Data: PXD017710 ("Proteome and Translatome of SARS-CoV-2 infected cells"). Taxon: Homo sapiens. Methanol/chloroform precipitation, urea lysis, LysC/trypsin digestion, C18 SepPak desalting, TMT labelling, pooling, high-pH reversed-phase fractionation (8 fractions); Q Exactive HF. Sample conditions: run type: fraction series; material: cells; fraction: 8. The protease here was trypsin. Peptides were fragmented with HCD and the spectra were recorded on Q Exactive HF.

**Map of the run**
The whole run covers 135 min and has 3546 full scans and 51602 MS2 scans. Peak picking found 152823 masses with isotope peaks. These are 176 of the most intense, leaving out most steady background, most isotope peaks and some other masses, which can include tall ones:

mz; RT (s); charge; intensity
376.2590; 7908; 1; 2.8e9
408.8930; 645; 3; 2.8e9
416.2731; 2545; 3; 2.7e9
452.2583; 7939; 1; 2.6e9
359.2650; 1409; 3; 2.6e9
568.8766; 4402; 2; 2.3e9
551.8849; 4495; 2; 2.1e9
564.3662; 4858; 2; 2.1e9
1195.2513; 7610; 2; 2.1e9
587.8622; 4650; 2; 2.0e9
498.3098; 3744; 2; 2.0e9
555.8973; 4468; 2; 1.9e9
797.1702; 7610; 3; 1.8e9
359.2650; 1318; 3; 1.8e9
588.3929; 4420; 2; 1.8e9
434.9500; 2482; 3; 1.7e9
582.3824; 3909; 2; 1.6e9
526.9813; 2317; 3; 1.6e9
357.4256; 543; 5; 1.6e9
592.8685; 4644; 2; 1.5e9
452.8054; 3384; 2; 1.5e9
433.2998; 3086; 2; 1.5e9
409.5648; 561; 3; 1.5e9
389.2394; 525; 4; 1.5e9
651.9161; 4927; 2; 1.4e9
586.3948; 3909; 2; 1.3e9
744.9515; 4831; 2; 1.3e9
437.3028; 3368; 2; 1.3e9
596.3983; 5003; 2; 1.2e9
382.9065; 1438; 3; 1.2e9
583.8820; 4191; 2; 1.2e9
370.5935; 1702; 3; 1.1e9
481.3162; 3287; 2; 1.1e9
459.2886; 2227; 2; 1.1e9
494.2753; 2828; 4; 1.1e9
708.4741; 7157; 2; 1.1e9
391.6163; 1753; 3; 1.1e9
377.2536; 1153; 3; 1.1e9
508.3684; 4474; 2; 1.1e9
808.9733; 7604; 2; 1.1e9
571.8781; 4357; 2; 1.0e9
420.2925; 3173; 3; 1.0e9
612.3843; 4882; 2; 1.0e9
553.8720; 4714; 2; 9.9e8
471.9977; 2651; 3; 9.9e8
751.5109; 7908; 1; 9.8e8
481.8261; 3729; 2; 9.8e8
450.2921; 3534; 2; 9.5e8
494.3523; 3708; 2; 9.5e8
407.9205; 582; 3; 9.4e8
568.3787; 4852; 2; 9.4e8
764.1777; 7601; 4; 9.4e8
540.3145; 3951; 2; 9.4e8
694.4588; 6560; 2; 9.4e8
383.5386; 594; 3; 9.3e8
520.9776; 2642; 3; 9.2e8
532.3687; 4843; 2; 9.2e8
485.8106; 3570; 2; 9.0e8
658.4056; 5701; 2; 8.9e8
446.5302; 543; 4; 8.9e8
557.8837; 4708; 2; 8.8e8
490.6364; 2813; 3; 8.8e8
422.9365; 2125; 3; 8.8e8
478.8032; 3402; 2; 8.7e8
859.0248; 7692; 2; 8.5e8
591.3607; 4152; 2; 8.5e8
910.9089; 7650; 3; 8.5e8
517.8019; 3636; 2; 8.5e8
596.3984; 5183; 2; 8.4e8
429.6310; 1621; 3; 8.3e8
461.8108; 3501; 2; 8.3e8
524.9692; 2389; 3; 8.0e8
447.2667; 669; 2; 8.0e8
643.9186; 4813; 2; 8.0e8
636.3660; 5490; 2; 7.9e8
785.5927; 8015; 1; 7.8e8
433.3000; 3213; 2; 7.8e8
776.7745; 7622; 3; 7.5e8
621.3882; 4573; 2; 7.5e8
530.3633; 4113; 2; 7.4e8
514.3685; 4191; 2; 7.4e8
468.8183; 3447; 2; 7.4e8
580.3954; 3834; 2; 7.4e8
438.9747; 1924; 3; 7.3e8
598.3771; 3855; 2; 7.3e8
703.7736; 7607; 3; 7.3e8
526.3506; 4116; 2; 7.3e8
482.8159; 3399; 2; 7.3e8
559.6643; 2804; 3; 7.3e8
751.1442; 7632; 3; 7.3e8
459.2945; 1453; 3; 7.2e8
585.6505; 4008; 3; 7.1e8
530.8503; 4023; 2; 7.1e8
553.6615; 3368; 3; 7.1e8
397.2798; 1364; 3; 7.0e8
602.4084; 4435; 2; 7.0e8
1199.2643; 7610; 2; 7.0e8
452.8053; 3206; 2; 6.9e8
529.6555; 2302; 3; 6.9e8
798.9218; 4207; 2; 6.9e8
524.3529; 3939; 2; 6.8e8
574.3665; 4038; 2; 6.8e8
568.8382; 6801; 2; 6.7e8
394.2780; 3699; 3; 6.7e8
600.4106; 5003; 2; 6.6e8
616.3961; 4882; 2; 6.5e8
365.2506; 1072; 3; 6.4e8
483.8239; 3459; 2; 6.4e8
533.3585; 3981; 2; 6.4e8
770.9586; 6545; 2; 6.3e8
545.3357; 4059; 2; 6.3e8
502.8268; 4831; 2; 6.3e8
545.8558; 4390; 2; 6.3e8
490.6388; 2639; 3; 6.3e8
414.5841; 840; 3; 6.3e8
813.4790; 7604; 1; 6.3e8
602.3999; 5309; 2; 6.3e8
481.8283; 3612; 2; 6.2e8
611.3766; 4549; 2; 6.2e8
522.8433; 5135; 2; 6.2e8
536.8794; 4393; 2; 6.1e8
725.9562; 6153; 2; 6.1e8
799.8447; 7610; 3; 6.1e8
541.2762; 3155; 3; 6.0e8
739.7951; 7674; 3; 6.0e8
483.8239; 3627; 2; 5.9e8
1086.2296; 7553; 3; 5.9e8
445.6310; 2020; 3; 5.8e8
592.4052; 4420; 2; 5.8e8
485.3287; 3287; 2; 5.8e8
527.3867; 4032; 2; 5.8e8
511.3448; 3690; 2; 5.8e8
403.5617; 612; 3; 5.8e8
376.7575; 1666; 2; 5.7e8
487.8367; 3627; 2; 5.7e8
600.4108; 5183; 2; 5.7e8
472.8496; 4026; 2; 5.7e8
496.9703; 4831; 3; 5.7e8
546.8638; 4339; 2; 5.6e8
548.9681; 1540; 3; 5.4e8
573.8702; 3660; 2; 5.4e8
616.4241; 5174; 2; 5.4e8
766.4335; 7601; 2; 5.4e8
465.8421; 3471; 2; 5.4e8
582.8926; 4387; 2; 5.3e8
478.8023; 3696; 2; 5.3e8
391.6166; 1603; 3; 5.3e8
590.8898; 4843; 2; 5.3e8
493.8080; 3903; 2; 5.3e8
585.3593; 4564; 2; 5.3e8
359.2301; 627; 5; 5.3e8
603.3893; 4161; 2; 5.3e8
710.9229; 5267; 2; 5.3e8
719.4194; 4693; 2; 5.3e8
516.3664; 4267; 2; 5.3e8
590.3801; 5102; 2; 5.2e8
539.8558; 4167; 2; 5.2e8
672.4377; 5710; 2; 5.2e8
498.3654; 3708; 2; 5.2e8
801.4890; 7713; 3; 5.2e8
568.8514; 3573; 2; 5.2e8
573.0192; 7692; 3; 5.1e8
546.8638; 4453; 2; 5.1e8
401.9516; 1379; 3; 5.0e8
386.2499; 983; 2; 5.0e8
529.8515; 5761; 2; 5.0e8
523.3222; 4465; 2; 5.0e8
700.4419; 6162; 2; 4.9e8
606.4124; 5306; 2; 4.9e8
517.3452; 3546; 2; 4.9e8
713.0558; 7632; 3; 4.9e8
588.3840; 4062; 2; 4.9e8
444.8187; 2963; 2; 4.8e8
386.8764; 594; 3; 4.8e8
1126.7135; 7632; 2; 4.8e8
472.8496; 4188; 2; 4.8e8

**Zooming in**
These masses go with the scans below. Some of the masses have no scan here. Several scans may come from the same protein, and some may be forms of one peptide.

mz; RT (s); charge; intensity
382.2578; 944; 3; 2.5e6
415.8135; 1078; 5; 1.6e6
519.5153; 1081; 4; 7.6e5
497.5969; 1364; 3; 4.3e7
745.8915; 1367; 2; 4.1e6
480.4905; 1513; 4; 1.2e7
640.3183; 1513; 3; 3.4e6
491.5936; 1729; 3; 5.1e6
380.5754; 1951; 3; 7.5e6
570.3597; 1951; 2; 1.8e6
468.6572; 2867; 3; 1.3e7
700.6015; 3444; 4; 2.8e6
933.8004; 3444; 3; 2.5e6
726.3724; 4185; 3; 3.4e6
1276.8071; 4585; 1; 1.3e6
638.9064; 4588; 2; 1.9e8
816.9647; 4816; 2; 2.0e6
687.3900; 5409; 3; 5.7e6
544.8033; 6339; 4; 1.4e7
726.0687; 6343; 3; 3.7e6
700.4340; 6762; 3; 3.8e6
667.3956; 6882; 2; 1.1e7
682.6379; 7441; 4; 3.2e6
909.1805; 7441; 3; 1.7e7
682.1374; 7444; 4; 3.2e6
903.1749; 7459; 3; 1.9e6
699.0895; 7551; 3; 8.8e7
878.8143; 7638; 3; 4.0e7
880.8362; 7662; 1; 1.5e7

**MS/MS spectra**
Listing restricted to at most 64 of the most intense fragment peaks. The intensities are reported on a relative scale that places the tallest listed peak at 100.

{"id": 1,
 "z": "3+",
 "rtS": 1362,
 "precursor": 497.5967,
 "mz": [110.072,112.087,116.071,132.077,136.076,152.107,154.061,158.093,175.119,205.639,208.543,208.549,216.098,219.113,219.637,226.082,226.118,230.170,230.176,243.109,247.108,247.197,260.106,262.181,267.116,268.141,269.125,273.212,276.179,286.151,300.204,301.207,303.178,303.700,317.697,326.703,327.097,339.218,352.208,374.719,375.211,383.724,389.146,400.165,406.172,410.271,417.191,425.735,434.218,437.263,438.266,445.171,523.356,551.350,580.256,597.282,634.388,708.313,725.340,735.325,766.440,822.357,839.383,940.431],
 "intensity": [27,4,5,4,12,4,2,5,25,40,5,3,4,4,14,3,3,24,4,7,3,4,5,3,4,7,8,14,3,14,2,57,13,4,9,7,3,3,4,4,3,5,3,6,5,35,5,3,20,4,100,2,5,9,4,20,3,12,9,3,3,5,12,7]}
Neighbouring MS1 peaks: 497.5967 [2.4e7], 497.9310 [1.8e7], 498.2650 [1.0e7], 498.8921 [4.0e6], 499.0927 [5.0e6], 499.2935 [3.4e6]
Best match: [+229.1629]-AHLTNQYMQR, 99%
Protein: Polyadenylate-binding protein 1 (PABPC1, P11940) (or a close relative)
Explained peaks:
- 175.119: y1 +R
- 303.178: y2 +Q
- 434.218: y3 +M
- 597.282: y4 +Y
- 725.340: y5 +Q
- 839.383: y6 +N
- 940.431: y7 +T
- 301.207: b1 +[+229.1629]-A
- 438.266: b2 +H
- 219.637: b2²⁺
- 551.350: b3 +L
- 276.179: b3²⁺
- 326.703: b4²⁺ +T
- 766.440: b5 +N
- 383.724: b5²⁺
- 158.093: y1-NH3
- 286.151: y2-NH3
- 417.191: y3-NH3
- 580.256: y4-NH3
- 708.313: y5-NH3
- 822.357: y6-NH3
- 634.388: b4-H2O
- 317.697: b4-H2O²⁺
- 374.719: b5-H2O²⁺
- 375.211: b5-NH3²⁺
- 273.212: a1
- 410.271: a2
- 523.356: a3
- 216.098: int(TN)
- 243.109: int(NQ)
- 260.106: int(MQ)
- 406.172: int(NQY)
- 110.072: H immonium
- 112.087: R-NH3 immonium
- 136.076: Y immonium
- 230.170: intact tag

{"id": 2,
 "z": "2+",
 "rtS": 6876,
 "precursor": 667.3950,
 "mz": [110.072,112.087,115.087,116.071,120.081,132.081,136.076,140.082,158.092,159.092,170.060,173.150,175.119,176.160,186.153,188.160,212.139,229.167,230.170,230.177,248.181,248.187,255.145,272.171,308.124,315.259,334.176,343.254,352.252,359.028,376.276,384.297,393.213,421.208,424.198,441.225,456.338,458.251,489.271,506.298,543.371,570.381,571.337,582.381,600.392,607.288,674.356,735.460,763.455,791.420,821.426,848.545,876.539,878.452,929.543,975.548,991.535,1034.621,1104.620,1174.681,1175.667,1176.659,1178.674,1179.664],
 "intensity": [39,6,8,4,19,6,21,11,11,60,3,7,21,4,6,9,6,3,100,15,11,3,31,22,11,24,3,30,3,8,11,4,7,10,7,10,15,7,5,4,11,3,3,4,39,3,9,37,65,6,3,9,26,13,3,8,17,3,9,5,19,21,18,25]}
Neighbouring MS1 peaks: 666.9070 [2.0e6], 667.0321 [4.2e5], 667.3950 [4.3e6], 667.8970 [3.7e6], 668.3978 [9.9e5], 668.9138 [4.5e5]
Best match: [+229.1629]-LLSGYLWPR, 99%
Protein: ATP-binding cassette sub-family B member 6 (ABCB6, Q9NP58)
Explained peaks:
- 175.119: y1 +R
- 272.171: y2 +P
- 458.251: y3 +W
- 571.337: y4 +L
- 791.420: y6 +GY
- 878.452: y7 +S
- 991.535: y8 +L
- 343.254: b1 +[+229.1629]-L
- 456.338: b2 +L
- 543.371: b3 +S
- 600.392: b4 +G
- 763.455: b5 +Y
- 876.539: b6 +L
- 158.092: y1-NH3
- 255.145: y2-NH3
- 441.225: y3-NH3
- 582.381: b4-H2O
- 315.259: a1
- 735.460: a5
- 848.545: a6
- 308.124: int(SGY)
- 334.176: int(GYL)
- 421.208: int(LSGY)
- 112.087: R-NH3 immonium
- 136.076: Y immonium
- 159.092: W immonium
- 230.170: intact tag

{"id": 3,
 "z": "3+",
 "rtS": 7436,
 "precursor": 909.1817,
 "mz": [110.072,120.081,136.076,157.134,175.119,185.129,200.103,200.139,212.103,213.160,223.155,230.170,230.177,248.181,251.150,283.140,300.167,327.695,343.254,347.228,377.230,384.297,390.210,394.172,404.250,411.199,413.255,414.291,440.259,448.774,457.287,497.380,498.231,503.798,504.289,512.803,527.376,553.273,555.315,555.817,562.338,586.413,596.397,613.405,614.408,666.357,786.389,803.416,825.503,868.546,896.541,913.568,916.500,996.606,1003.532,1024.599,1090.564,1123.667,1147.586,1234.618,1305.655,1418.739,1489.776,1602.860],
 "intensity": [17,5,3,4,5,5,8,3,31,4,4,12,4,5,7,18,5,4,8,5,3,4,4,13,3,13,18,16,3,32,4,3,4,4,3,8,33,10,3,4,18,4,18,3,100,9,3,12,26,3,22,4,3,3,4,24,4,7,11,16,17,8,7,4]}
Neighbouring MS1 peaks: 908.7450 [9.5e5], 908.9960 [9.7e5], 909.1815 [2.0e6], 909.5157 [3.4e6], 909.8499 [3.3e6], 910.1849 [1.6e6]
Best match: [+229.1629]-LALSPNAQVLALASGSSIHLYNTR, 99%
Protein: Transducin beta-like protein 2 (TBL2, Q9Y4P3)
Explained peaks:
- 175.119: y1 +R
- 390.210: y3 +NT
- 553.273: y4 +Y
- 666.357: y5 +L
- 803.416: y6 +H
- 916.500: y7 +I
- 1003.532: y8 +S
- 1090.564: y9 +S
- 1147.586: y10 +G
- 1234.618: y11 +S
- 1305.655: y12 +A
- 1418.739: y13 +L
- 1489.776: y14 +A
- 1602.860: y15 +L
- 343.254: b1 +[+229.1629]-L
- 414.291: b2 +A
- 527.376: b3 +L
- 614.408: b4 +S
- 825.503: b6 +PN
- 896.541: b7 +A
- 1024.599: b8 +Q
- 1123.667: b9 +V
- 786.389: y6-NH3
- 596.397: b4-H2O
- 586.413: a4
- 868.546: a7
- 996.606: a8
- 157.134: int(AL-CO)
- 185.129: int(AL)
- 200.103: int(AQ)
- 212.103: int(PN)
- 213.160: int(VL)
- 223.155: int(IH-CO)
- 251.150: int(IH)
- 283.140: int(PNA)
- 411.199: int(PNAQ)
- 110.072: H immonium
- 136.076: Y immonium
- 230.170: intact tag

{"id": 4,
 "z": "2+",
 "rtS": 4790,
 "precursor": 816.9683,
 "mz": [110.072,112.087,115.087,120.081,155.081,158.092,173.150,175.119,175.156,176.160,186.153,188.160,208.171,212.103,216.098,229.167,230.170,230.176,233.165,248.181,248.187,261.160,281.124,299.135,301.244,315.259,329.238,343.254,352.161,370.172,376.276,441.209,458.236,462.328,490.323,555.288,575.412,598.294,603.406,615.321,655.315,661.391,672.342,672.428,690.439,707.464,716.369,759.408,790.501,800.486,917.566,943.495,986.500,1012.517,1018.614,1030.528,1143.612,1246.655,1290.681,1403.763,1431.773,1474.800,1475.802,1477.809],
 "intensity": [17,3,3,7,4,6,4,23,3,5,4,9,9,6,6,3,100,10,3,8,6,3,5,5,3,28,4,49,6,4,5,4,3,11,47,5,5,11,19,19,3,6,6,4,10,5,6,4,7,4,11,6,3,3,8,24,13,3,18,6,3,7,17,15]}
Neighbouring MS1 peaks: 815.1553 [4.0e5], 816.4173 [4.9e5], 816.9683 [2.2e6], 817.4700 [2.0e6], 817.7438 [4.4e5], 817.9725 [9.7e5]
Best match: [+229.1629]-LFISQVTPGGSAAR, 99%
Protein: Na(+)/H(+) exchange regulatory cofactor NHE-RF4 (NHERF4, Q86UT5)
Explained peaks:
- 175.119: y1 +R
- 615.321: y7
- 716.369: y8 +T
- 943.495: y10 +QV
- 1030.528: y11 +S
- 1143.612: y12 +I
- 1290.681: y13 +F
- 343.254: b1 +[+229.1629]-L
- 490.323: b2 +F
- 603.406: b3 +I
- 690.439: b4 +S
- 917.566: b6 +QV
- 1018.614: b7 +T
- 158.092: y1-NH3
- 598.294: y7-NH3
- 1012.517: y11-H2O
- 672.428: b4-H2O
- 800.486: b5-H2O
- 315.259: a1
- 462.328: a2
- 575.412: a3
- 155.081: int(PG)
- 212.103: int(PGG)
- 216.098: int(SQ)
- 233.165: int(FI-CO)
- 261.160: int(FI)
- 299.135: int(PGGS)
- 370.172: int(PGGSA)
- 441.209: int(PGGSAA)
- 112.087: R-NH3 immonium
- 120.081: F immonium
- 230.170: intact tag

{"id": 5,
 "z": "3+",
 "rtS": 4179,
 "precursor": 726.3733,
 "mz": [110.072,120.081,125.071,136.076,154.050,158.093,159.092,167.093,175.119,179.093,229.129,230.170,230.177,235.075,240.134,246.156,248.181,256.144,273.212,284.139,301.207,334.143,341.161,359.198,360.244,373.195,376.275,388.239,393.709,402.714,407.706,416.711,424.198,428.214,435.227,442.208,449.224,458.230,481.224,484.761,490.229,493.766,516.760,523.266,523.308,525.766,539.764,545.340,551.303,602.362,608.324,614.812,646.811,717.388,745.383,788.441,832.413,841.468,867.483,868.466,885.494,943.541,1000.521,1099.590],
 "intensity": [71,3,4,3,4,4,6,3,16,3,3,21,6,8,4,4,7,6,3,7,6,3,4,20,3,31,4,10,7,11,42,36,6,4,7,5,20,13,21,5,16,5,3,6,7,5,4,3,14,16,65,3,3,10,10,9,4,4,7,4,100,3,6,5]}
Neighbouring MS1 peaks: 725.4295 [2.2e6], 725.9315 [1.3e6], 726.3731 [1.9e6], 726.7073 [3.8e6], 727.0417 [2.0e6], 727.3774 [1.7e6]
Best match: [+229.1629]-ASYGHSM[+15.9949]VVDPWGTVVAR, 99%
Protein: Deaminated glutathione amidase (NIT1, Q86X76)
Explained peaks:
- 175.119: y1 +R
- 246.156: y2 +A
- 545.340: y5 +TVV
- 602.362: y6 +G
- 788.441: y7 +W
- 885.494: y8 +P
- 1000.521: y9 +D
- 1099.590: y10 +V
- 301.207: b1 +[+229.1629]-A
- 388.239: b2 +S
- 551.303: b3 +Y
- 608.324: b4 +G
- 745.383: b5 +H
- 373.195: b5²⁺
- 832.413: b6 +S
- 416.711: b6²⁺
- 490.229: b7²⁺ +M[+15.9949]
- 539.764: b8²⁺ +V
- 646.811: b10²⁺ +VD
- 158.093: y1-NH3
- 229.129: y2-NH3
- 867.483: y8-H2O
- 868.466: y8-NH3
- 407.706: b6-H2O²⁺
- 481.224: b7-H2O²⁺
- 273.212: a1
- 360.244: a2
- 523.308: a3
- 717.388: a5
- 235.075: int(SM[+15.9949])
- 256.144: int(PW-CO)
- 284.139: int(PW)
- 334.143: int(SM[+15.9949]V)
- 341.161: int(PWG)
- 442.208: int(PWGT)
- 110.072: H immonium
- 136.076: Y immonium
- 159.092: W immonium
- 230.170: intact tag

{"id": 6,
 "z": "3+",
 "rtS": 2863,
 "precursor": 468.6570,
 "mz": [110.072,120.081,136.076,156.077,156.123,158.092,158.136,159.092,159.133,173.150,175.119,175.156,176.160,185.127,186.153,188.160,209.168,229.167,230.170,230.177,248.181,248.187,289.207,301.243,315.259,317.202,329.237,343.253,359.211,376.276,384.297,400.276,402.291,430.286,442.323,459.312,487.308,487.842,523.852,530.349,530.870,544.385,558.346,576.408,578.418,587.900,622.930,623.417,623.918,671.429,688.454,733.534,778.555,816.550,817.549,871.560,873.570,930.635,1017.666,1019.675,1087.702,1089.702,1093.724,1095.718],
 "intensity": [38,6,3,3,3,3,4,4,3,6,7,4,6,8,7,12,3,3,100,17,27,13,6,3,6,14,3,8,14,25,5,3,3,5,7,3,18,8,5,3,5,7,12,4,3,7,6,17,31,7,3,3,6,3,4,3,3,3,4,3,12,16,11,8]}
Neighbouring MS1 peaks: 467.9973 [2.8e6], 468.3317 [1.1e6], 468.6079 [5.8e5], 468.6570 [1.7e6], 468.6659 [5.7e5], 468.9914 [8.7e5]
Best match: [+229.1629]-SLGALK[+229.1629]K[+229.1629], 99%
Protein: Transducin beta-like protein 2 (TBL2, Q9Y4P3)
Explained peaks:
- 376.276: y1 +K[+229.1629]
- 733.534: y2 +K[+229.1629]
- 487.842: y5²⁺ +GAL
- 544.385: y6²⁺ +L
- 317.202: b1 +[+229.1629]-S
- 430.286: b2 +L
- 487.308: b3 +G
- 558.346: b4 +A
- 671.429: b5 +L
- 289.207: a1
- 402.291: a2
- 459.312: a3
- 530.349: a4
- 230.170: intact tag

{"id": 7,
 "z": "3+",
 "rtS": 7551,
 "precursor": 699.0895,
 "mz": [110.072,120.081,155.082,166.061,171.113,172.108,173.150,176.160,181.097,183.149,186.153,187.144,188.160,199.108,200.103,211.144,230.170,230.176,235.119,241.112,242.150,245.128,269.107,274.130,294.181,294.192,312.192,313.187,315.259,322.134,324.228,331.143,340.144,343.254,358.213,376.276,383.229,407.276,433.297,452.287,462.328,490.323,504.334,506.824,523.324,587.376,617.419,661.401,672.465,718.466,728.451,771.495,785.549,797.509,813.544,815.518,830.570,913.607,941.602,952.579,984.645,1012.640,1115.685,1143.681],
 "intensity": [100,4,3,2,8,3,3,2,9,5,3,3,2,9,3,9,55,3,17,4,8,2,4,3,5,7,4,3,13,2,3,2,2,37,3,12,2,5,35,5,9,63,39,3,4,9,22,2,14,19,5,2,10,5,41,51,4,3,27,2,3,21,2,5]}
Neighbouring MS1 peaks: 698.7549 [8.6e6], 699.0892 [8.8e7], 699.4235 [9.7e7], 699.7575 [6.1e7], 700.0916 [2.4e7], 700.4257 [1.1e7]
Best match: [+229.1629]-LFPLIQAMHPTLAGK[+229.1629], 99%
Protein: Polyadenylate-binding protein 1 (PABPC1, P11940) (or a close relative)
Explained peaks:
- 376.276: y1 +K[+229.1629]
- 433.297: y2 +G
- 504.334: y3 +A
- 617.419: y4 +L
- 718.466: y5 +T
- 815.518: y6 +P
- 952.579: y7 +H
- 343.254: b1 +[+229.1629]-L
- 490.323: b2 +F
- 587.376: b3 +P
- 813.544: b5 +LI
- 941.602: b6 +Q
- 1012.640: b7 +A
- 1143.681: b8 +M
- 797.509: y6-H2O
- 315.259: a1
- 462.328: a2
- 785.549: a5
- 913.607: a6
- 984.645: a7
- 1115.685: a8
- 171.113: int(PT-CO)
- 172.108: int(QA-CO)
- 181.097: int(PT-H2O)
- 183.149: int(PL-CO)
- 199.108: int(PT)
- 200.103: int(QA)
- 211.144: int(PL)
- 235.119: int(HP)
- 241.112: int(MH-CO)
- 242.150: int(IQ)
- 245.128: int(FP)
- 269.107: int(MH)
- 294.181: int(PTL-H2O)
- 312.192: int(PTL)
- 313.187: int(IQA)
- 324.228: int(PLI)
- 331.143: int(QAM)
- 340.144: int(AMH)
- 358.213: int(FPL)
- 383.229: int(PTLA)
- 452.287: int(PLIQ)
- 523.324: int(PLIQA)
- 110.072: H immonium
- 120.081: F immonium
- 230.170: intact tag

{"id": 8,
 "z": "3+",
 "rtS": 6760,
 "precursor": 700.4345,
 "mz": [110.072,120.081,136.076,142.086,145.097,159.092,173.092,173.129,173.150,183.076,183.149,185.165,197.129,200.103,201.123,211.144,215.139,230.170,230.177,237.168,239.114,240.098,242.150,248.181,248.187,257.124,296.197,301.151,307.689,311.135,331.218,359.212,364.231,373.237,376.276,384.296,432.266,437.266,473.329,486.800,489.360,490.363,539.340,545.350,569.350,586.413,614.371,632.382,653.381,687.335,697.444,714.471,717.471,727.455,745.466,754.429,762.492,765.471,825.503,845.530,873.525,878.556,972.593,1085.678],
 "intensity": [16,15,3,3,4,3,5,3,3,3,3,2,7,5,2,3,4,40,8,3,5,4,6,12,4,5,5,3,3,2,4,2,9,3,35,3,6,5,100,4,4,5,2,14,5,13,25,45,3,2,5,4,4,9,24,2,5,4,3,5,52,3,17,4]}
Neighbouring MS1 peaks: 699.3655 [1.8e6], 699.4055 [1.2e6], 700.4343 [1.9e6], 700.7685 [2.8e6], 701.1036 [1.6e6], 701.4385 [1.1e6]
Best match: [+229.1629]-TTLSIQVLTAQQLPK[+229.1629], 99%
Protein: 1-phosphatidylinositol 4,5-bisphosphate phosphodiesterase delta-3 (PLCD3, Q8N3E9)
Explained peaks:
- 376.276: y1 +K[+229.1629]
- 473.329: y2 +P
- 237.168: y2²⁺
- 586.413: y3 +L
- 714.471: y4 +Q
- 331.218: b1 +[+229.1629]-T
- 432.266: b2 +T
- 545.350: b3 +L
- 632.382: b4 +S
- 745.466: b5 +I
- 873.525: b6 +Q
- 972.593: b7 +V
- 1085.678: b8 +L
- 697.444: y4-NH3
- 825.503: y5-NH3
- 614.371: b4-H2O
- 727.455: b5-H2O
- 717.471: a5
- 845.530: a6
- 145.097: int(TA-CO)
- 173.092: int(TA)
- 173.129: int(LS-CO)
- 183.149: int(LP-CO)
- 197.129: int(TL-H2O)
- 200.103: int(AQ)
- 201.123: int(LS)
- 211.144: int(LP)
- 215.139: int(TL)
- 242.150: int(IQ)
- 257.124: int(QQ)
- 301.151: int(TAQ)
- 230.170: intact tag

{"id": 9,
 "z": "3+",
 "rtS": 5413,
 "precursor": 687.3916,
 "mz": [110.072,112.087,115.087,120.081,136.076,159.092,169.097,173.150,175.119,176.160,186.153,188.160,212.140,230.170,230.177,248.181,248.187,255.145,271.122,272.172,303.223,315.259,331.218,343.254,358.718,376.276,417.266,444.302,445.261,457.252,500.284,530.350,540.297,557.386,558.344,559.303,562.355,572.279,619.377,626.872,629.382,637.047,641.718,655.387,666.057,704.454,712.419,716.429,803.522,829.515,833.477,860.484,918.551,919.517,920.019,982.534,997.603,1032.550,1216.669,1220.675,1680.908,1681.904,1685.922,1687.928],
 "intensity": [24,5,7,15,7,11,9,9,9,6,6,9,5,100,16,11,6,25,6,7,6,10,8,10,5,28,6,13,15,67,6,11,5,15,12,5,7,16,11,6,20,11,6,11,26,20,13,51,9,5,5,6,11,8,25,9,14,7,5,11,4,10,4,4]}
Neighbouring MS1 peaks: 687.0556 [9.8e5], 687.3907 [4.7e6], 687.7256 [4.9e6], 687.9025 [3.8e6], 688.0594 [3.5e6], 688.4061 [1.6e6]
Best match: [+229.1629]-TNLAMM[+15.9949]RPALPGWK[+229.1629], 55%; [+229.1629]-TNLAM[+15.9949]MRPALPGWK[+229.1629], 45%
Protein: Phosphoenolpyruvate carboxykinase [GTP], mitochondrial (PCK2, Q16822)
Explained peaks (first sequence):
- 376.276: y1 +K[+229.1629]
- 562.355: y2 +W
- 619.377: y3 +G
- 716.429: y4 +P
- 358.718: y4²⁺
- 829.515: y5 +L
- 997.603: y7 +PA
- 331.218: b1 +[+229.1629]-T
- 445.261: b2 +N
- 558.344: b3 +L
- 629.382: b4 +A
- 303.223: a1
- 417.266: a2
- 530.350: a3
- 666.057: precursor-CH4SO³⁺
- 112.087: R-NH3 immonium
- 159.092: W immonium
- 230.170: intact tag

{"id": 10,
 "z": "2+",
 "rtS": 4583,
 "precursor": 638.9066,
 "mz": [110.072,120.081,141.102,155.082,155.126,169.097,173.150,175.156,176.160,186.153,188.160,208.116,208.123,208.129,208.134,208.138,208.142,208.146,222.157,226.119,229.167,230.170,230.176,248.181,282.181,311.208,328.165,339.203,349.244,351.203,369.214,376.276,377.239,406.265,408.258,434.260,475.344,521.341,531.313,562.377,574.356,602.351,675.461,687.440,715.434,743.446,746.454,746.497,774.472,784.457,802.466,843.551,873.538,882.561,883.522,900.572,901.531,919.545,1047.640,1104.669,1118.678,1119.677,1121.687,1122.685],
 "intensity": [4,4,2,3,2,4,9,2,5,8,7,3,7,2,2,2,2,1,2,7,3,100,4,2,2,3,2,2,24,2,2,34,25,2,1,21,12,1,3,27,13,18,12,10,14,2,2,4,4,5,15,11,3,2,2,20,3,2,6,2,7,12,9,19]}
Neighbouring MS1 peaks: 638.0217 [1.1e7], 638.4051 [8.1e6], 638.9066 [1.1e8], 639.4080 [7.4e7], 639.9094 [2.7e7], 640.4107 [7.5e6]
Best match: [+229.1629]-FGPALSVK[+229.1629], 99%
Protein: Polyadenylate-binding protein 1 (PABPC1, P11940) (or a close relative)
Explained peaks:
- 376.276: y1 +K[+229.1629]
- 475.344: y2 +V
- 562.377: y3 +S
- 675.461: y4 +L
- 746.497: y5 +A
- 843.551: y6 +P
- 900.572: y7 +G
- 377.239: b1 +[+229.1629]-F
- 434.260: b2 +G
- 531.313: b3 +P
- 602.351: b4 +A
- 715.434: b5 +L
- 802.466: b6 +S
- 901.531: b7 +V
- 882.561: y7-H2O
- 784.457: b6-H2O
- 883.522: b7-H2O
- 349.244: a1
- 406.265: a2
- 574.356: a4
- 687.440: a5
- 774.472: a6
- 873.538: a7
- 141.102: int(PA-CO)
- 155.082: int(GP)
- 169.097: int(PA)
- 226.119: int(GPA)
- 282.181: int(PAL)
- 339.203: int(GPAL)
- 369.214: int(PALS)
- 120.081: F immonium
- 230.170: intact tag

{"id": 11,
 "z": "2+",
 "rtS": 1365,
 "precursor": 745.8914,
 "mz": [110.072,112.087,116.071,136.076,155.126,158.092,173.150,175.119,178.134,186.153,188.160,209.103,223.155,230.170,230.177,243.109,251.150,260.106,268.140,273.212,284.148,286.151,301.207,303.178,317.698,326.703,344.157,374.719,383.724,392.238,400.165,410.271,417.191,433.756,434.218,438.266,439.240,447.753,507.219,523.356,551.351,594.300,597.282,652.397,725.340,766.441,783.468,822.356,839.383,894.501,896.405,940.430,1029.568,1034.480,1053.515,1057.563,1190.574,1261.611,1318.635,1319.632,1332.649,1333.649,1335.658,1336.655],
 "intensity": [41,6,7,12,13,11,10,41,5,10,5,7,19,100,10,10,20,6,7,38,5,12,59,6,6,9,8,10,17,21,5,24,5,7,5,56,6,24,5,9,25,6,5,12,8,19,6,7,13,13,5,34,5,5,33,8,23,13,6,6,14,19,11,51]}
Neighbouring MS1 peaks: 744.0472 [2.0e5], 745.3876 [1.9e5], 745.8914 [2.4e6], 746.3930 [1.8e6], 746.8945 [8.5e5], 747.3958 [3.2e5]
Same neutral mass as scan 1, at another charge and at about the same time. Shared peaks include that scan's b5²⁺, y1, y2, y3, y4, y5, y6 and y7.
Best match: [+229.1629]-AHLTNQYMQR, 99%
Protein: Polyadenylate-binding protein 1 (PABPC1, P11940) (or a close relative)
Explained peaks:
- 175.119: y1 +R
- 303.178: y2 +Q
- 434.218: y3 +M
- 597.282: y4 +Y
- 725.340: y5 +Q
- 839.383: y6 +N
- 940.430: y7 +T
- 1053.515: y8 +L
- 1190.574: y9 +H
- 301.207: b1 +[+229.1629]-A
- 438.266: b2 +H
- 551.351: b3 +L
- 652.397: b4 +T
- 766.441: b5 +N
- 383.724: b5²⁺
- 894.501: b6 +Q
- 447.753: b6²⁺
- 1057.563: b7 +Y
- 158.092: y1-NH3
- 286.151: y2-NH3
- 417.191: y3-NH3
- 822.356: y6-NH3
- 374.719: b5-H2O²⁺
- 439.240: b6-NH3²⁺
- 273.212: a1
- 410.271: a2
- 523.356: a3
- 1029.568: a7
- 223.155: int(HL-CO)
- 243.109: int(NQ)
- 251.150: int(HL)
- 260.106: int(MQ)
- 344.157: int(TNQ)
- 507.219: int(TNQY)
- 110.072: H immonium
- 112.087: R-NH3 immonium
- 136.076: Y immonium
- 230.170: intact tag

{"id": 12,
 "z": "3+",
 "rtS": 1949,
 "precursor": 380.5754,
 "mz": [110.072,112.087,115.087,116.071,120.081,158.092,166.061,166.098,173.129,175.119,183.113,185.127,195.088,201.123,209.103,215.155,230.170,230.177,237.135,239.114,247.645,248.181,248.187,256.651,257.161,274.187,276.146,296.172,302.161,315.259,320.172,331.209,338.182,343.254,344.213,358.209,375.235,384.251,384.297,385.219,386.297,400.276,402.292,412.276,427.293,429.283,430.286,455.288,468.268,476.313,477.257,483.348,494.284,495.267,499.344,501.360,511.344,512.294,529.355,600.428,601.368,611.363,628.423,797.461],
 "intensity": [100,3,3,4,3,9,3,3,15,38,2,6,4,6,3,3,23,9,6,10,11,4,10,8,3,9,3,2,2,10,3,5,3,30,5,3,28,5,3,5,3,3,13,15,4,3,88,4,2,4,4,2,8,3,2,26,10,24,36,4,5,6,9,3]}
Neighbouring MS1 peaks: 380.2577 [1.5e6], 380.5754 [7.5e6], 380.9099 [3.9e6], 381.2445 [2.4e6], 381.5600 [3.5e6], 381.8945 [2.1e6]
Best match: [+229.1629]-LSVVHTVR, 99%
Protein: Myelin protein zero-like protein 2 (MPZL2, O60487)
Explained peaks:
- 175.119: y1 +R
- 274.187: y2 +V
- 375.235: y3 +T
- 512.294: y4 +H
- 256.651: y4²⁺
- 611.363: y5 +V
- 797.461: y7 +SV
- 343.254: b1 +[+229.1629]-L
- 430.286: b2 +S
- 529.355: b3 +V
- 628.423: b4 +V
- 158.092: y1-NH3
- 257.161: y2-NH3
- 358.209: y3-NH3
- 494.284: y4-H2O
- 495.267: y4-NH3
- 247.645: y4-H2O²⁺
- 412.276: b2-H2O
- 511.344: b3-H2O
- 315.259: a1
- 402.292: a2
- 501.360: a3
- 600.428: a4
- 173.129: int(TV-CO)
- 183.113: int(TV-H2O)
- 201.123: int(TV)
- 237.135: int(VH)
- 239.114: int(HT)
- 320.172: int(VHT-H2O)
- 338.182: int(VHT)
- 110.072: H immonium
- 112.087: R-NH3 immonium
- 230.170: intact tag

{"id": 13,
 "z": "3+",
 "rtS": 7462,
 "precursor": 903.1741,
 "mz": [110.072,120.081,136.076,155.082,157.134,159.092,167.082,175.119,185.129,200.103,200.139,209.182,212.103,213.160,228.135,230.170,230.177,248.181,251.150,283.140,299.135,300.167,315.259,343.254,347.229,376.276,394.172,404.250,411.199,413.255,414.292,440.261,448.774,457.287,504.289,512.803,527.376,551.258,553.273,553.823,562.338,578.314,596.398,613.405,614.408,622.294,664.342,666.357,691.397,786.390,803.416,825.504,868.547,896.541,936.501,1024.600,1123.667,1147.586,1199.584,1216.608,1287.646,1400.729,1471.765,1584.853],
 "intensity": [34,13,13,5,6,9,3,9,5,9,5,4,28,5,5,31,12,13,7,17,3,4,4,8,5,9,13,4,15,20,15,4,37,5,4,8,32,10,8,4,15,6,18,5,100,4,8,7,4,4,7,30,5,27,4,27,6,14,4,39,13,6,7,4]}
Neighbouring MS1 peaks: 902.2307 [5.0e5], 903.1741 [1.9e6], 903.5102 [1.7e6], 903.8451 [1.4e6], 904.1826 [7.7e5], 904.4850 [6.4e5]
Compared with scan 3, the neutral mass is about 18.02 Da lighter. Recurring here: scan 3's b7, b8, b9, y1, y4, y5, y6 and y10. Shifted by that mass: that scan's y11 to 1216.608, y12 to 1287.646, y13 to 1400.729, y14 to 1471.765, y15 to 1584.853.
Best match: [+229.1629]-LALSPNAQVLALAS[-18.0106]GSSIHLYNTR, 85%
Protein: Transducin beta-like protein 2 (TBL2, Q9Y4P3)
Explained peaks:
- 175.119: y1 +R
- 553.273: y4 +YNT
- 666.357: y5 +L
- 803.416: y6 +H
- 1147.586: y10
- 1216.608: y11 +S[-18.0106]
- 1287.646: y12 +A
- 1400.729: y13 +L
- 1471.765: y14 +A
- 1584.853: y15 +L
- 343.254: b1 +[+229.1629]-L
- 414.292: b2 +A
- 527.376: b3 +L
- 614.408: b4 +S
- 825.504: b6 +PN
- 896.541: b7 +A
- 1024.600: b8 +Q
- 1123.667: b9 +V
- 786.390: y6-NH3
- 1199.584: y11-NH3
- 596.398: b4-H2O
- 315.259: a1
- 868.547: a7
- 157.134: int(AL-CO)
- 185.129: int(AL)
- 200.103: int(AQ)
- 200.139: int(QV-CO)
- 212.103: int(PN)
- 213.160: int(VL)
- 228.135: int(QV)
- 251.150: int(IH)
- 283.140: int(PNA)
- 299.135: int(SPN)
- 411.199: int(PNAQ)
- 110.072: H immonium
- 136.076: Y immonium
- 230.170: intact tag

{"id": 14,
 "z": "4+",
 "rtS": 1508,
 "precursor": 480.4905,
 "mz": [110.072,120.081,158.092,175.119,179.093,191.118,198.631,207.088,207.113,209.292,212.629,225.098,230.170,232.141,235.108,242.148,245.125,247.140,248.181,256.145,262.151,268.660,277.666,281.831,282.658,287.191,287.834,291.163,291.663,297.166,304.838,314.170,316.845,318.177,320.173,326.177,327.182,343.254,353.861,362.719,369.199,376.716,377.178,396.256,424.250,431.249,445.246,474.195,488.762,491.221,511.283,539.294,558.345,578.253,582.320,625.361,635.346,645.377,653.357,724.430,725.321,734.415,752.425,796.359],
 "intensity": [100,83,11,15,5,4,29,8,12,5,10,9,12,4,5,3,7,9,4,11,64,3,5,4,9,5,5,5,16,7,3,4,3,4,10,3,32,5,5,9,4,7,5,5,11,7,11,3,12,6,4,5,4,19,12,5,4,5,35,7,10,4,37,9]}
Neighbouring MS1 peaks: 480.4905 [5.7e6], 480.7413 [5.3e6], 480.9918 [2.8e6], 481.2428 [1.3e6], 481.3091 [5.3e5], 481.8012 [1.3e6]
Best match: [+229.1629]-GHSAAVHSFAFSNDSR, 99%
Protein: Transducin beta-like protein 2 (TBL2, Q9Y4P3)
Explained peaks:
- 175.119: y1 +R
- 262.151: y2 +S
- 377.178: y3 +D
- 491.221: y4 +N
- 578.253: y5 +S
- 725.321: y6 +F
- 796.359: y7 +A
- 287.191: b1 +[+229.1629]-G
- 424.250: b2 +H
- 212.629: b2²⁺
- 511.283: b3 +S
- 256.145: b3²⁺
- 582.320: b4 +A
- 291.663: b4²⁺
- 653.357: b5 +A
- 327.182: b5²⁺
- 752.425: b6 +V
- 376.716: b6²⁺
- 445.246: b7²⁺ +H
- 297.166: b7³⁺
- 488.762: b8²⁺ +S
- 326.177: b8³⁺
- 158.092: y1-NH3
- 245.125: y2-NH3
- 474.195: y4-NH3
- 247.140: b3-H2O²⁺
- 282.658: b4-H2O²⁺
- 635.346: b5-H2O
- 318.177: b5-H2O²⁺
- 734.415: b6-H2O
- 396.256: a2
- 625.361: a5
- 724.430: a6
- 207.088: int(HS-H2O)
- 207.113: int(SF-CO)
- 225.098: int(HS)
- 235.108: int(SF)
- 242.148: int(AAV)
- 110.072: H immonium
- 120.081: F immonium
- 230.170: intact tag

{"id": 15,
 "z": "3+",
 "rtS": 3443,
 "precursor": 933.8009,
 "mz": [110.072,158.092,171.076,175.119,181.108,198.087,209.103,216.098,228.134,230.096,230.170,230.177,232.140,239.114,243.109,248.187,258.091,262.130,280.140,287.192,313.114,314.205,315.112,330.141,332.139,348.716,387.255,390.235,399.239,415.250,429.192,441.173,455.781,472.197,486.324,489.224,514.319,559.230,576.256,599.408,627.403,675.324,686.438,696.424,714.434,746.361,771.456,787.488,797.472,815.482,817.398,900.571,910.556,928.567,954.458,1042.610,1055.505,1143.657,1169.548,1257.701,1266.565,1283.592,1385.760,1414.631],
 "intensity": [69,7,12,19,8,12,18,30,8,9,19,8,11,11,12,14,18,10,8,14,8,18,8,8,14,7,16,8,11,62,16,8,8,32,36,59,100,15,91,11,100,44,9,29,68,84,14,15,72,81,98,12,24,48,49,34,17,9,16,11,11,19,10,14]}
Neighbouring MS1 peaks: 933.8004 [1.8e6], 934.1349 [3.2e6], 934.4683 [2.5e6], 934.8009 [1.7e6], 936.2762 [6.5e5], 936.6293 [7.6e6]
Best match: [+229.1629]-GQVLSTINTNQMNNTHAAVSPC[+57.0215]GR, 99%
Protein: Transducin beta-like protein 2 (TBL2, Q9Y4P3)
Explained peaks:
- 175.119: y1 +R
- 232.140: y2 +G
- 489.224: y4 +PC[+57.0215]
- 576.256: y5 +S
- 675.324: y6 +V
- 746.361: y7 +A
- 817.398: y8 +A
- 954.458: y9 +H
- 1055.505: y10 +T
- 1169.548: y11 +N
- 1283.592: y12 +N
- 1414.631: y13 +M
- 287.192: b1 +[+229.1629]-G
- 415.250: b2 +Q
- 514.319: b3 +V
- 627.403: b4 +L
- 714.434: b5 +S
- 815.482: b6 +T
- 928.567: b7 +I
- 1042.610: b8 +N
- 1143.657: b9 +T
- 1257.701: b10 +N
- 1385.760: b11 +Q
- 158.092: y1-NH3
- 472.197: y4-NH3
- 559.230: y5-NH3
- 1266.565: y12-NH3
- 696.424: b5-H2O
- 797.472: b6-H2O
- 910.556: b7-H2O
- 387.255: a2
- 486.324: a3
- 599.408: a4
- 686.438: a5
- 787.488: a6
- 900.571: a7
- 181.108: int(HA-CO)
- 198.087: int(NT-H2O)
- 209.103: int(HA)
- 216.098: int(NT)
- 228.134: int(QV)
- 230.096: int(PC[+57.0215]-CO)
- 239.114: int(TH)
- 243.109: int(NQ)
- 258.091: int(PC[+57.0215])
- 280.140: int(HAA)
- 315.112: int(PC[+57.0215]G)
- 330.141: int(NTN)
- 110.072: H immonium
- 230.170: intact tag

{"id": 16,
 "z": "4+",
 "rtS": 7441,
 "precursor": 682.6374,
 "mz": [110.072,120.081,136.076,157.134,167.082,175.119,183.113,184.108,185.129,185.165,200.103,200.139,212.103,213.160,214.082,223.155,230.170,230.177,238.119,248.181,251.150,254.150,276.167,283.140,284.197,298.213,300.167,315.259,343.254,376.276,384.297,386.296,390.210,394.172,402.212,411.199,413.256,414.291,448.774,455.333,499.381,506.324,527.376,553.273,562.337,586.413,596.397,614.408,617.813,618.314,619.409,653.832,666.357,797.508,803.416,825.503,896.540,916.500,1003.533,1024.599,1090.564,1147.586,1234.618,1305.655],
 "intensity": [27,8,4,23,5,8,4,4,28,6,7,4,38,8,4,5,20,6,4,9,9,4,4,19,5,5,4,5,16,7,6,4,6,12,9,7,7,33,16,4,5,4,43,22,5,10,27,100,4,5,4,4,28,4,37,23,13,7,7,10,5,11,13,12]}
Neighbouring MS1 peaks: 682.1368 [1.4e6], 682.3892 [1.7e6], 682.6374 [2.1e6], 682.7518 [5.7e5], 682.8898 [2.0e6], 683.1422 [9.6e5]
Best match: [+229.1629]-LALSPNAQVLALASGSSIHLYNTR as its M+2 isotope, 99%
Protein: Transducin beta-like protein 2 (TBL2, Q9Y4P3)
Explained peaks:
- 175.119: y1 +R
- 276.167: y2 +T
- 390.210: y3 +N
- 553.273: y4 +Y
- 666.357: y5 +L
- 803.416: y6 +H
- 402.212: y6²⁺
- 916.500: y7 +I
- 1003.533: y8 +S
- 1090.564: y9 +S
- 1147.586: y10 +G
- 1234.618: y11 +S
- 617.813: y11²⁺
- 1305.655: y12 +A
- 343.254: b1 +[+229.1629]-L
- 414.291: b2 +A
- 527.376: b3 +L
- 614.408: b4 +S
- 825.503: b6 +PN
- 896.540: b7 +A
- 1024.599: b8 +Q
- 596.397: b4-H2O
- 315.259: a1
- 386.296: a2
- 499.381: a3
- 586.413: a4
- 797.508: a6
- 157.134: int(AL-CO)
- 184.108: int(PN-CO)
- 185.129: int(AL)
- 185.165: int(VL-CO)
- 200.103: int(AQ)
- 212.103: int(PN)
- 213.160: int(VL)
- 223.155: int(IH-CO)
- 251.150: int(IH)
- 283.140: int(PNA)
- 284.197: int(VLA)
- 298.213: int(LAL)
- 411.199: int(PNAQ)
- 110.072: H immonium
- 136.076: Y immonium
- 230.170: intact tag
- 618.314: y11²⁺ 13C

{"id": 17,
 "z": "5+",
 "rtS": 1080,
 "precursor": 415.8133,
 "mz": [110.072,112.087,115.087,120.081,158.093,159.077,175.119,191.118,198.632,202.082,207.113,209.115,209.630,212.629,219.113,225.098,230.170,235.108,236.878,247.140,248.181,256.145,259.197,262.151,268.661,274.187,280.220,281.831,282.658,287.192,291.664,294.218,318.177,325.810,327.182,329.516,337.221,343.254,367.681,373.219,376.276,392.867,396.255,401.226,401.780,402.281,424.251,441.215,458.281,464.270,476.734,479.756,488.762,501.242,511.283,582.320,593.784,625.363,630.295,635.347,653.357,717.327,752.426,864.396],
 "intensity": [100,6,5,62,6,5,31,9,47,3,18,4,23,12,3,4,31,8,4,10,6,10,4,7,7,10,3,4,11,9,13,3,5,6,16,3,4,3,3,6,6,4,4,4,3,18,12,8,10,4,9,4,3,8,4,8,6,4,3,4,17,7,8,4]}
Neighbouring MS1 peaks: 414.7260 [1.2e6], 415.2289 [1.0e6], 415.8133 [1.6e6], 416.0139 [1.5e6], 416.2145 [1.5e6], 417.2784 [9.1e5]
Relative to scan 14, the neutral mass is about 156.10 Da heavier. Recurring here: scan 14's b3²⁺, b4, b4²⁺, b5, b5²⁺, b6, b8²⁺ and y1.
Best match: [+229.1629]-GHSAAVHSFAFSNDSRR, 99%
Protein: Transducin beta-like protein 2 (TBL2, Q9Y4P3)
Explained peaks:
- 175.119: y1 +R
- 209.630: y3²⁺ +SR
- 367.681: y6²⁺ +SND
- 441.215: y7²⁺ +F
- 476.734: y8²⁺ +A
- 593.784: y10²⁺ +SF
- 287.192: b1 +[+229.1629]-G
- 424.251: b2 +H
- 212.629: b2²⁺
- 511.283: b3 +S
- 256.145: b3²⁺
- 582.320: b4 +A
- 291.664: b4²⁺
- 653.357: b5 +A
- 327.182: b5²⁺
- 752.426: b6 +V
- 488.762: b8²⁺ +HS
- 158.093: y1-NH3
- 401.226: y3-NH3
- 630.295: y5-NH3
- 717.327: y6-NH3
- 864.396: y7-NH3
- 247.140: b3-H2O²⁺
- 282.658: b4-H2O²⁺
- 635.347: b5-H2O
- 318.177: b5-H2O²⁺
- 479.756: b8-H2O²⁺
- 259.197: a1
- 396.255: a2
- 625.363: a5
- 159.077: int(SA)
- 191.118: int(FA-CO)
- 202.082: int(SN)
- 207.113: int(SF-CO)
- 219.113: int(FA)
- 225.098: int(HS)
- 235.108: int(SF)
- 110.072: H immonium
- 112.087: R-NH3 immonium
- 120.081: F immonium
- 230.170: intact tag

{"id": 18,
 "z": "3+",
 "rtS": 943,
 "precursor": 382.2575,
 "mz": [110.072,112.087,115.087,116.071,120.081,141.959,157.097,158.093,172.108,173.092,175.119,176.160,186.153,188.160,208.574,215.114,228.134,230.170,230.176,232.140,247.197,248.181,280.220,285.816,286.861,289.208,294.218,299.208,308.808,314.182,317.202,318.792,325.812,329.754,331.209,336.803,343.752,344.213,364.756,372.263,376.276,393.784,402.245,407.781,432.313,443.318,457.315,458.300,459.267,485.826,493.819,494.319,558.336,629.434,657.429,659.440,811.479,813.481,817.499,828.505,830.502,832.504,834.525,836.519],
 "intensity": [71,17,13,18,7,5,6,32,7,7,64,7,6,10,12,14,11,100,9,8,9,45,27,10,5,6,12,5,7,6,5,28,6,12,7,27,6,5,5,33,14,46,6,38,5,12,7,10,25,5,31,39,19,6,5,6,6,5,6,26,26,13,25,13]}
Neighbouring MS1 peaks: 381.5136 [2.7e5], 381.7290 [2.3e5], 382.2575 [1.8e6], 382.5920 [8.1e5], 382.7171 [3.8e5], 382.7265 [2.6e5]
Best match: [+229.1629]-K[+229.1629]VGAVGR, 99%
Protein: Long-chain fatty acid transport protein 2 (SLC27A2, O14975)
Explained peaks:
- 175.119: y1 +R
- 232.140: y2 +G
- 331.209: y3 +V
- 402.245: y4 +A
- 459.267: y5 +G
- 558.336: y6 +V
- 294.218: b1²⁺ +[+229.1629]-K[+229.1629]
- 343.752: b2²⁺ +V
- 372.263: b3²⁺ +G
- 407.781: b4²⁺ +A
- 457.315: b5²⁺ +V
- 485.826: b6²⁺ +G
- 158.093: y1-NH3
- 215.114: y2-NH3
- 314.182: y3-NH3
- 228.134: int(VGA)
- 112.087: R-NH3 immonium
- 230.170: intact tag

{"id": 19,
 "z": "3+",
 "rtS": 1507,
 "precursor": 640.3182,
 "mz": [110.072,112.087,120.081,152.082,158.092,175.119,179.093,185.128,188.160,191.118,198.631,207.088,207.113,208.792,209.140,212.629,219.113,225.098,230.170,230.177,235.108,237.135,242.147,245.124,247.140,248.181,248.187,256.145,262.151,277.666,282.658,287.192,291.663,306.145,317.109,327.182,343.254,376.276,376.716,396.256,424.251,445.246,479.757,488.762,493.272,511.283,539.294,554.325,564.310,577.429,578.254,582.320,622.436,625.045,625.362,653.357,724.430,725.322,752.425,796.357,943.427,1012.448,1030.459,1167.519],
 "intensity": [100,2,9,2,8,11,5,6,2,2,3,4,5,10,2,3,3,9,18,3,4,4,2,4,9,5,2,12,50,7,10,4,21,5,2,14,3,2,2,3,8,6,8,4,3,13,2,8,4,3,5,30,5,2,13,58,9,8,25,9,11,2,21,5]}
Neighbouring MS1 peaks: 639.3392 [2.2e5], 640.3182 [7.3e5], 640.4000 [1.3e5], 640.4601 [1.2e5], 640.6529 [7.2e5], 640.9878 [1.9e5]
The same neutral mass as scan 14, in a different charge state and at about the same time. The peaks in common include that scan's b6²⁺, b7²⁺, b8²⁺, y1, y2, y5, y6 and y7.
Best match: [+229.1629]-GHSAAVHSFAFSNDSR, 99%
Protein: Transducin beta-like protein 2 (TBL2, Q9Y4P3)
Explained peaks:
- 175.119: y1 +R
- 262.151: y2 +S
- 578.254: y5 +SND
- 725.322: y6 +F
- 796.357: y7 +A
- 943.427: y8 +F
- 1030.459: y9 +S
- 1167.519: y10 +H
- 287.192: b1 +[+229.1629]-G
- 424.251: b2 +H
- 212.629: b2²⁺
- 511.283: b3 +S
- 256.145: b3²⁺
- 582.320: b4 +A
- 291.663: b4²⁺
- 653.357: b5 +A
- 327.182: b5²⁺
- 752.425: b6 +V
- 376.716: b6²⁺
- 445.246: b7²⁺ +H
- 488.762: b8²⁺ +S
- 158.092: y1-NH3
- 245.124: y2-NH3
- 1012.448: y9-H2O
- 493.272: b3-H2O
- 247.140: b3-H2O²⁺
- 564.310: b4-H2O
- 282.658: b4-H2O²⁺
- 479.757: b8-H2O²⁺
- 396.256: a2
- 554.325: a4
- 625.362: a5
- 724.430: a6
- 191.118: int(FA-CO)
- 207.088: int(HS-H2O)
- 207.113: int(SF-CO)
- 209.140: int(VH-CO)
- 219.113: int(FA)
- 225.098: int(HS)
- 235.108: int(SF)
- 237.135: int(VH)
- 306.145: int(SFA)
- 317.109: int(SND)
- 110.072: H immonium
- 112.087: R-NH3 immonium
- 120.081: F immonium
- 230.170: intact tag

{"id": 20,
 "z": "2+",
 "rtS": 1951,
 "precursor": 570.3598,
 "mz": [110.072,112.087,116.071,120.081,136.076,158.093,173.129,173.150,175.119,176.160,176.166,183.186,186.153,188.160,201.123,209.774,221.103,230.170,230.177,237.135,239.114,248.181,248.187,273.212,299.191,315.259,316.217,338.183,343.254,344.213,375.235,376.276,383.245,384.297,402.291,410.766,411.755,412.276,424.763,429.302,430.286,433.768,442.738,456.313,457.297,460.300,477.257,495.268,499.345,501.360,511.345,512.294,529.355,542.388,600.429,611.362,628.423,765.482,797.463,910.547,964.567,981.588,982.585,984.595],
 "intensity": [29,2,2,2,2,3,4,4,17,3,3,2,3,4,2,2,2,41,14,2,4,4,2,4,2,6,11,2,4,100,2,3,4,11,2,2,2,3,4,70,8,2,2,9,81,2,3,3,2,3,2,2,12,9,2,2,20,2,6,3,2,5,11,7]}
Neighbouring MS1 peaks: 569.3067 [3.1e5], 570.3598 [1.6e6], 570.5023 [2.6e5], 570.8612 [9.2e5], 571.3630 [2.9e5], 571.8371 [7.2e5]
Same neutral mass as scan 12, in a different charge state and at about the same time. The peaks in common include that scan's b2, b3, b4, y1, y3, y4, y5 and y7.
Best match: [+229.1629]-LSVVHTVR, 99%
Protein: Myelin protein zero-like protein 2 (MPZL2, O60487)
Explained peaks:
- 175.119: y1 +R
- 375.235: y3 +TV
- 512.294: y4 +H
- 611.362: y5 +V
- 797.463: y7 +SV
- 343.254: b1 +[+229.1629]-L
- 430.286: b2 +S
- 529.355: b3 +V
- 628.423: b4 +V
- 765.482: b5 +H
- 383.245: b5²⁺
- 433.768: b6²⁺ +T
- 158.093: y1-NH3
- 495.268: y4-NH3
- 412.276: b2-H2O
- 511.345: b3-H2O
- 424.763: b6-H2O²⁺
- 315.259: a1
- 402.291: a2
- 501.360: a3
- 600.429: a4
- 338.183: int(VHT)
- 110.072: H immonium
- 112.087: R-NH3 immonium
- 230.170: intact tag

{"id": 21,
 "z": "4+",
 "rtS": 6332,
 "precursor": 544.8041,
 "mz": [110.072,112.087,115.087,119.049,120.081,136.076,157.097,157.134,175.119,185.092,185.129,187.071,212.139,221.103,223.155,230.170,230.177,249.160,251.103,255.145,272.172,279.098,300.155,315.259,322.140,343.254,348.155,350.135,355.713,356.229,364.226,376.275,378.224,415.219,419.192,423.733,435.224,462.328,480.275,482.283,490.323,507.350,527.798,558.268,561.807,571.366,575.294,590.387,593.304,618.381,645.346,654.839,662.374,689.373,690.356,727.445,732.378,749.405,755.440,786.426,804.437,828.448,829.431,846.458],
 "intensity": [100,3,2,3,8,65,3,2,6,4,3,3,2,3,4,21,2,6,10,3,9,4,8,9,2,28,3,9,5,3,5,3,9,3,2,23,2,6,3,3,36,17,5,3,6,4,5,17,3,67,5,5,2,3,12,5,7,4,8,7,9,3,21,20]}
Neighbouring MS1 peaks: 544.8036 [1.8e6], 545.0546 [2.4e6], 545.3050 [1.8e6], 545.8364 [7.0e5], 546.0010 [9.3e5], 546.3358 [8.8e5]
Best match: [+229.1629]-LFQHIADYLPSYARPR, 99%
Protein: Long-chain fatty acid transport protein 2 (SLC27A2, O14975)
Explained peaks:
- 175.119: y1 +R
- 272.172: y2 +P
- 662.374: y5 +YAR
- 749.405: y6 +S
- 846.458: y7 +P
- 423.733: y7²⁺
- 480.275: y8²⁺ +L
- 561.807: y9²⁺ +Y
- 654.839: y11²⁺ +AD
- 343.254: b1 +[+229.1629]-L
- 490.323: b2 +F
- 618.381: b3 +Q
- 755.440: b4 +H
- 378.224: b4²⁺
- 527.798: b7²⁺ +IAD
- 255.145: y2-NH3
- 482.283: y4-NH3
- 645.346: y5-NH3
- 732.378: y6-NH3
- 828.448: y7-H2O
- 829.431: y7-NH3
- 415.219: y7-NH3²⁺
- 315.259: a1
- 462.328: a2
- 590.387: a3
- 727.445: a4
- 157.097: int(PS-CO)
- 157.134: int(IA-CO)
- 185.092: int(PS)
- 185.129: int(IA)
- 187.071: int(AD)
- 251.103: int(SY)
- 279.098: int(DY)
- 300.155: int(IAD)
- 322.140: int(SYA)
- 348.155: int(PSY)
- 350.135: int(ADY)
- 419.192: int(PSYA)
- 575.294: int(PSYAR)
- 110.072: H immonium
- 112.087: R-NH3 immonium
- 120.081: F immonium
- 136.076: Y immonium
- 230.170: intact tag

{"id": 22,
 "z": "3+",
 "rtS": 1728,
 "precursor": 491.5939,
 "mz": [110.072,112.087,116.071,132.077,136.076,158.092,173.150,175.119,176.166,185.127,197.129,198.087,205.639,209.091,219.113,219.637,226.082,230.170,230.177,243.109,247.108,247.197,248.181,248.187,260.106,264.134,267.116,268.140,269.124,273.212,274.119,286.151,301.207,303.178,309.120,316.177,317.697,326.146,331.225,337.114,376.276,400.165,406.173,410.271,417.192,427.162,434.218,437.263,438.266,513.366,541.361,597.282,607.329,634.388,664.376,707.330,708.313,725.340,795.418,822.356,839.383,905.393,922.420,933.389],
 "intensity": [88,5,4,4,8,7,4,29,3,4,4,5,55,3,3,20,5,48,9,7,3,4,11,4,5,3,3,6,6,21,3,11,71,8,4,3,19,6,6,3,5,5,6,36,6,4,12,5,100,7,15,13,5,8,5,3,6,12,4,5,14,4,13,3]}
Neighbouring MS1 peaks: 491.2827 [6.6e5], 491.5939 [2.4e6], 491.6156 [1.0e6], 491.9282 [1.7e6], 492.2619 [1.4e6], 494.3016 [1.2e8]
Relative to scan 11, this peptide measures about 18.01 Da lighter. Recurring here: that scan's b1, b2, y1, y2, y3, y4, y5 and y6. Moved by the same mass: scan 11's b4 to 634.388, y7 to 922.420.
Best match: [+229.1629]-AHLT[-18.0106]NQYMQR, 90%
Protein: Polyadenylate-binding protein 1 (PABPC1, P11940) (or a close relative)
Explained peaks:
- 175.119: y1 +R
- 303.178: y2 +Q
- 434.218: y3 +M
- 597.282: y4 +Y
- 725.340: y5 +Q
- 839.383: y6 +N
- 922.420: y7 +T[-18.0106]
- 301.207: b1 +[+229.1629]-A
- 438.266: b2 +H
- 219.637: b2²⁺
- 634.388: b4 +LT[-18.0106]
- 317.697: b4²⁺
- 158.092: y1-NH3
- 286.151: y2-NH3
- 417.192: y3-NH3
- 708.313: y5-NH3
- 822.356: y6-NH3
- 905.393: y7-NH3
- 273.212: a1
- 410.271: a2
- 197.129: int(LT[-18.0106])
- 198.087: int(T[-18.0106]N)
- 243.109: int(NQ)
- 260.106: int(MQ)
- 326.146: int(T[-18.0106]NQ)
- 406.173: int(NQY)
- 110.072: H immonium
- 112.087: R-NH3 immonium
- 136.076: Y immonium
- 230.170: intact tag

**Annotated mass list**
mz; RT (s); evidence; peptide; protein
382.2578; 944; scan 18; [+229.1629]-K[+229.1629]VGAVGR; SLC27A2
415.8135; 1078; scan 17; [+229.1629]-GHSAAVHSFAFSNDSRR; TBL2
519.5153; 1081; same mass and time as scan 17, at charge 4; [+229.1629]-GHSAAVHSFAFSNDSRR; TBL2
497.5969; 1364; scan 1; [+229.1629]-AHLTNQYMQR; PABPC1 (or a close relative)
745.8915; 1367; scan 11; [+229.1629]-AHLTNQYMQR; PABPC1 (or a close relative)
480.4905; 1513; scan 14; [+229.1629]-GHSAAVHSFAFSNDSR; TBL2
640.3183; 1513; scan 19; [+229.1629]-GHSAAVHSFAFSNDSR; TBL2
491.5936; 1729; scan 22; [+229.1629]-AHLT[-18.0106]NQYMQR; PABPC1 (or a close relative)
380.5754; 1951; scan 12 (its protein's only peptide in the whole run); [+229.1629]-LSVVHTVR; MPZL2 (rests on one peptide)
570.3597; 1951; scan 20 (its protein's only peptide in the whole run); [+229.1629]-LSVVHTVR; MPZL2 (rests on one peptide)
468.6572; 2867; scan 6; [+229.1629]-SLGALK[+229.1629]K[+229.1629]; TBL2
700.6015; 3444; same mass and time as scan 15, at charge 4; [+229.1629]-GQVLSTINTNQMNNTHAAVSPC[+57.0215]GR; TBL2
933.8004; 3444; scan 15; [+229.1629]-GQVLSTINTNQMNNTHAAVSPC[+57.0215]GR; TBL2
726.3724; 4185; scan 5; [+229.1629]-ASYGHSM[+15.9949]VVDPWGTVVAR; NIT1
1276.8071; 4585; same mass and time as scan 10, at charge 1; [+229.1629]-FGPALSVK[+229.1629]; PABPC1 (or a close relative)
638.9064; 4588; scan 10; [+229.1629]-FGPALSVK[+229.1629]; PABPC1 (or a close relative)
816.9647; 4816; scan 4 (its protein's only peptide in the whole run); [+229.1629]-LFISQVTPGGSAAR; NHERF4 (rests on one peptide)
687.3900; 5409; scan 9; [+229.1629]-TNLAMM[+15.9949]RPALPGWK[+229.1629] (site uncertain); PCK2
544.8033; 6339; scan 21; [+229.1629]-LFQHIADYLPSYARPR; SLC27A2
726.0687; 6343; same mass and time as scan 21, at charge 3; [+229.1629]-LFQHIADYLPSYARPR; SLC27A2
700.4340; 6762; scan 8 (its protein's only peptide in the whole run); [+229.1629]-TTLSIQVLTAQQLPK[+229.1629]; PLCD3 (rests on one peptide)
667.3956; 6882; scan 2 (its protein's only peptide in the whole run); [+229.1629]-LLSGYLWPR; ABCB6 (rests on one peptide)
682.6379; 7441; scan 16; [+229.1629]-LALSPNAQVLALASGSSIHLYNTR as its M+2 isotope; TBL2
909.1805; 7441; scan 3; [+229.1629]-LALSPNAQVLALASGSSIHLYNTR; TBL2
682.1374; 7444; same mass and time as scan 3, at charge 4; [+229.1629]-LALSPNAQVLALASGSSIHLYNTR; TBL2
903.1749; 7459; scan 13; [+229.1629]-LALSPNAQVLALAS[-18.0106]GSSIHLYNTR; TBL2
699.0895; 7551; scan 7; [+229.1629]-LFPLIQAMHPTLAGK[+229.1629]; PABPC1 (or a close relative)
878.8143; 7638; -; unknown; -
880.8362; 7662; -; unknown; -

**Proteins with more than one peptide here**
- Scans 1, 7, 10, 11 and 22: 3 peptides of Polyadenylate-binding protein 1 (PABPC1, P11940). These scans cover residues 214-221, 376-385 and 566-580 of its 636 residues. Each could also come from a close relative.
- Scans 3, 6, 13, 14, 15, 16, 17 and 19: 5 peptides of Transducin beta-like protein 2 (TBL2, Q9Y4P3). These scans cover residues 219-242, 277-293, 337-360 and 441-447 of its 447 residues.
- Scans 18 and 21: 2 peptides of Long-chain fatty acid transport protein 2 (SLC27A2, O14975). These scans cover residues 377-383 and 542-557 of its 620 residues.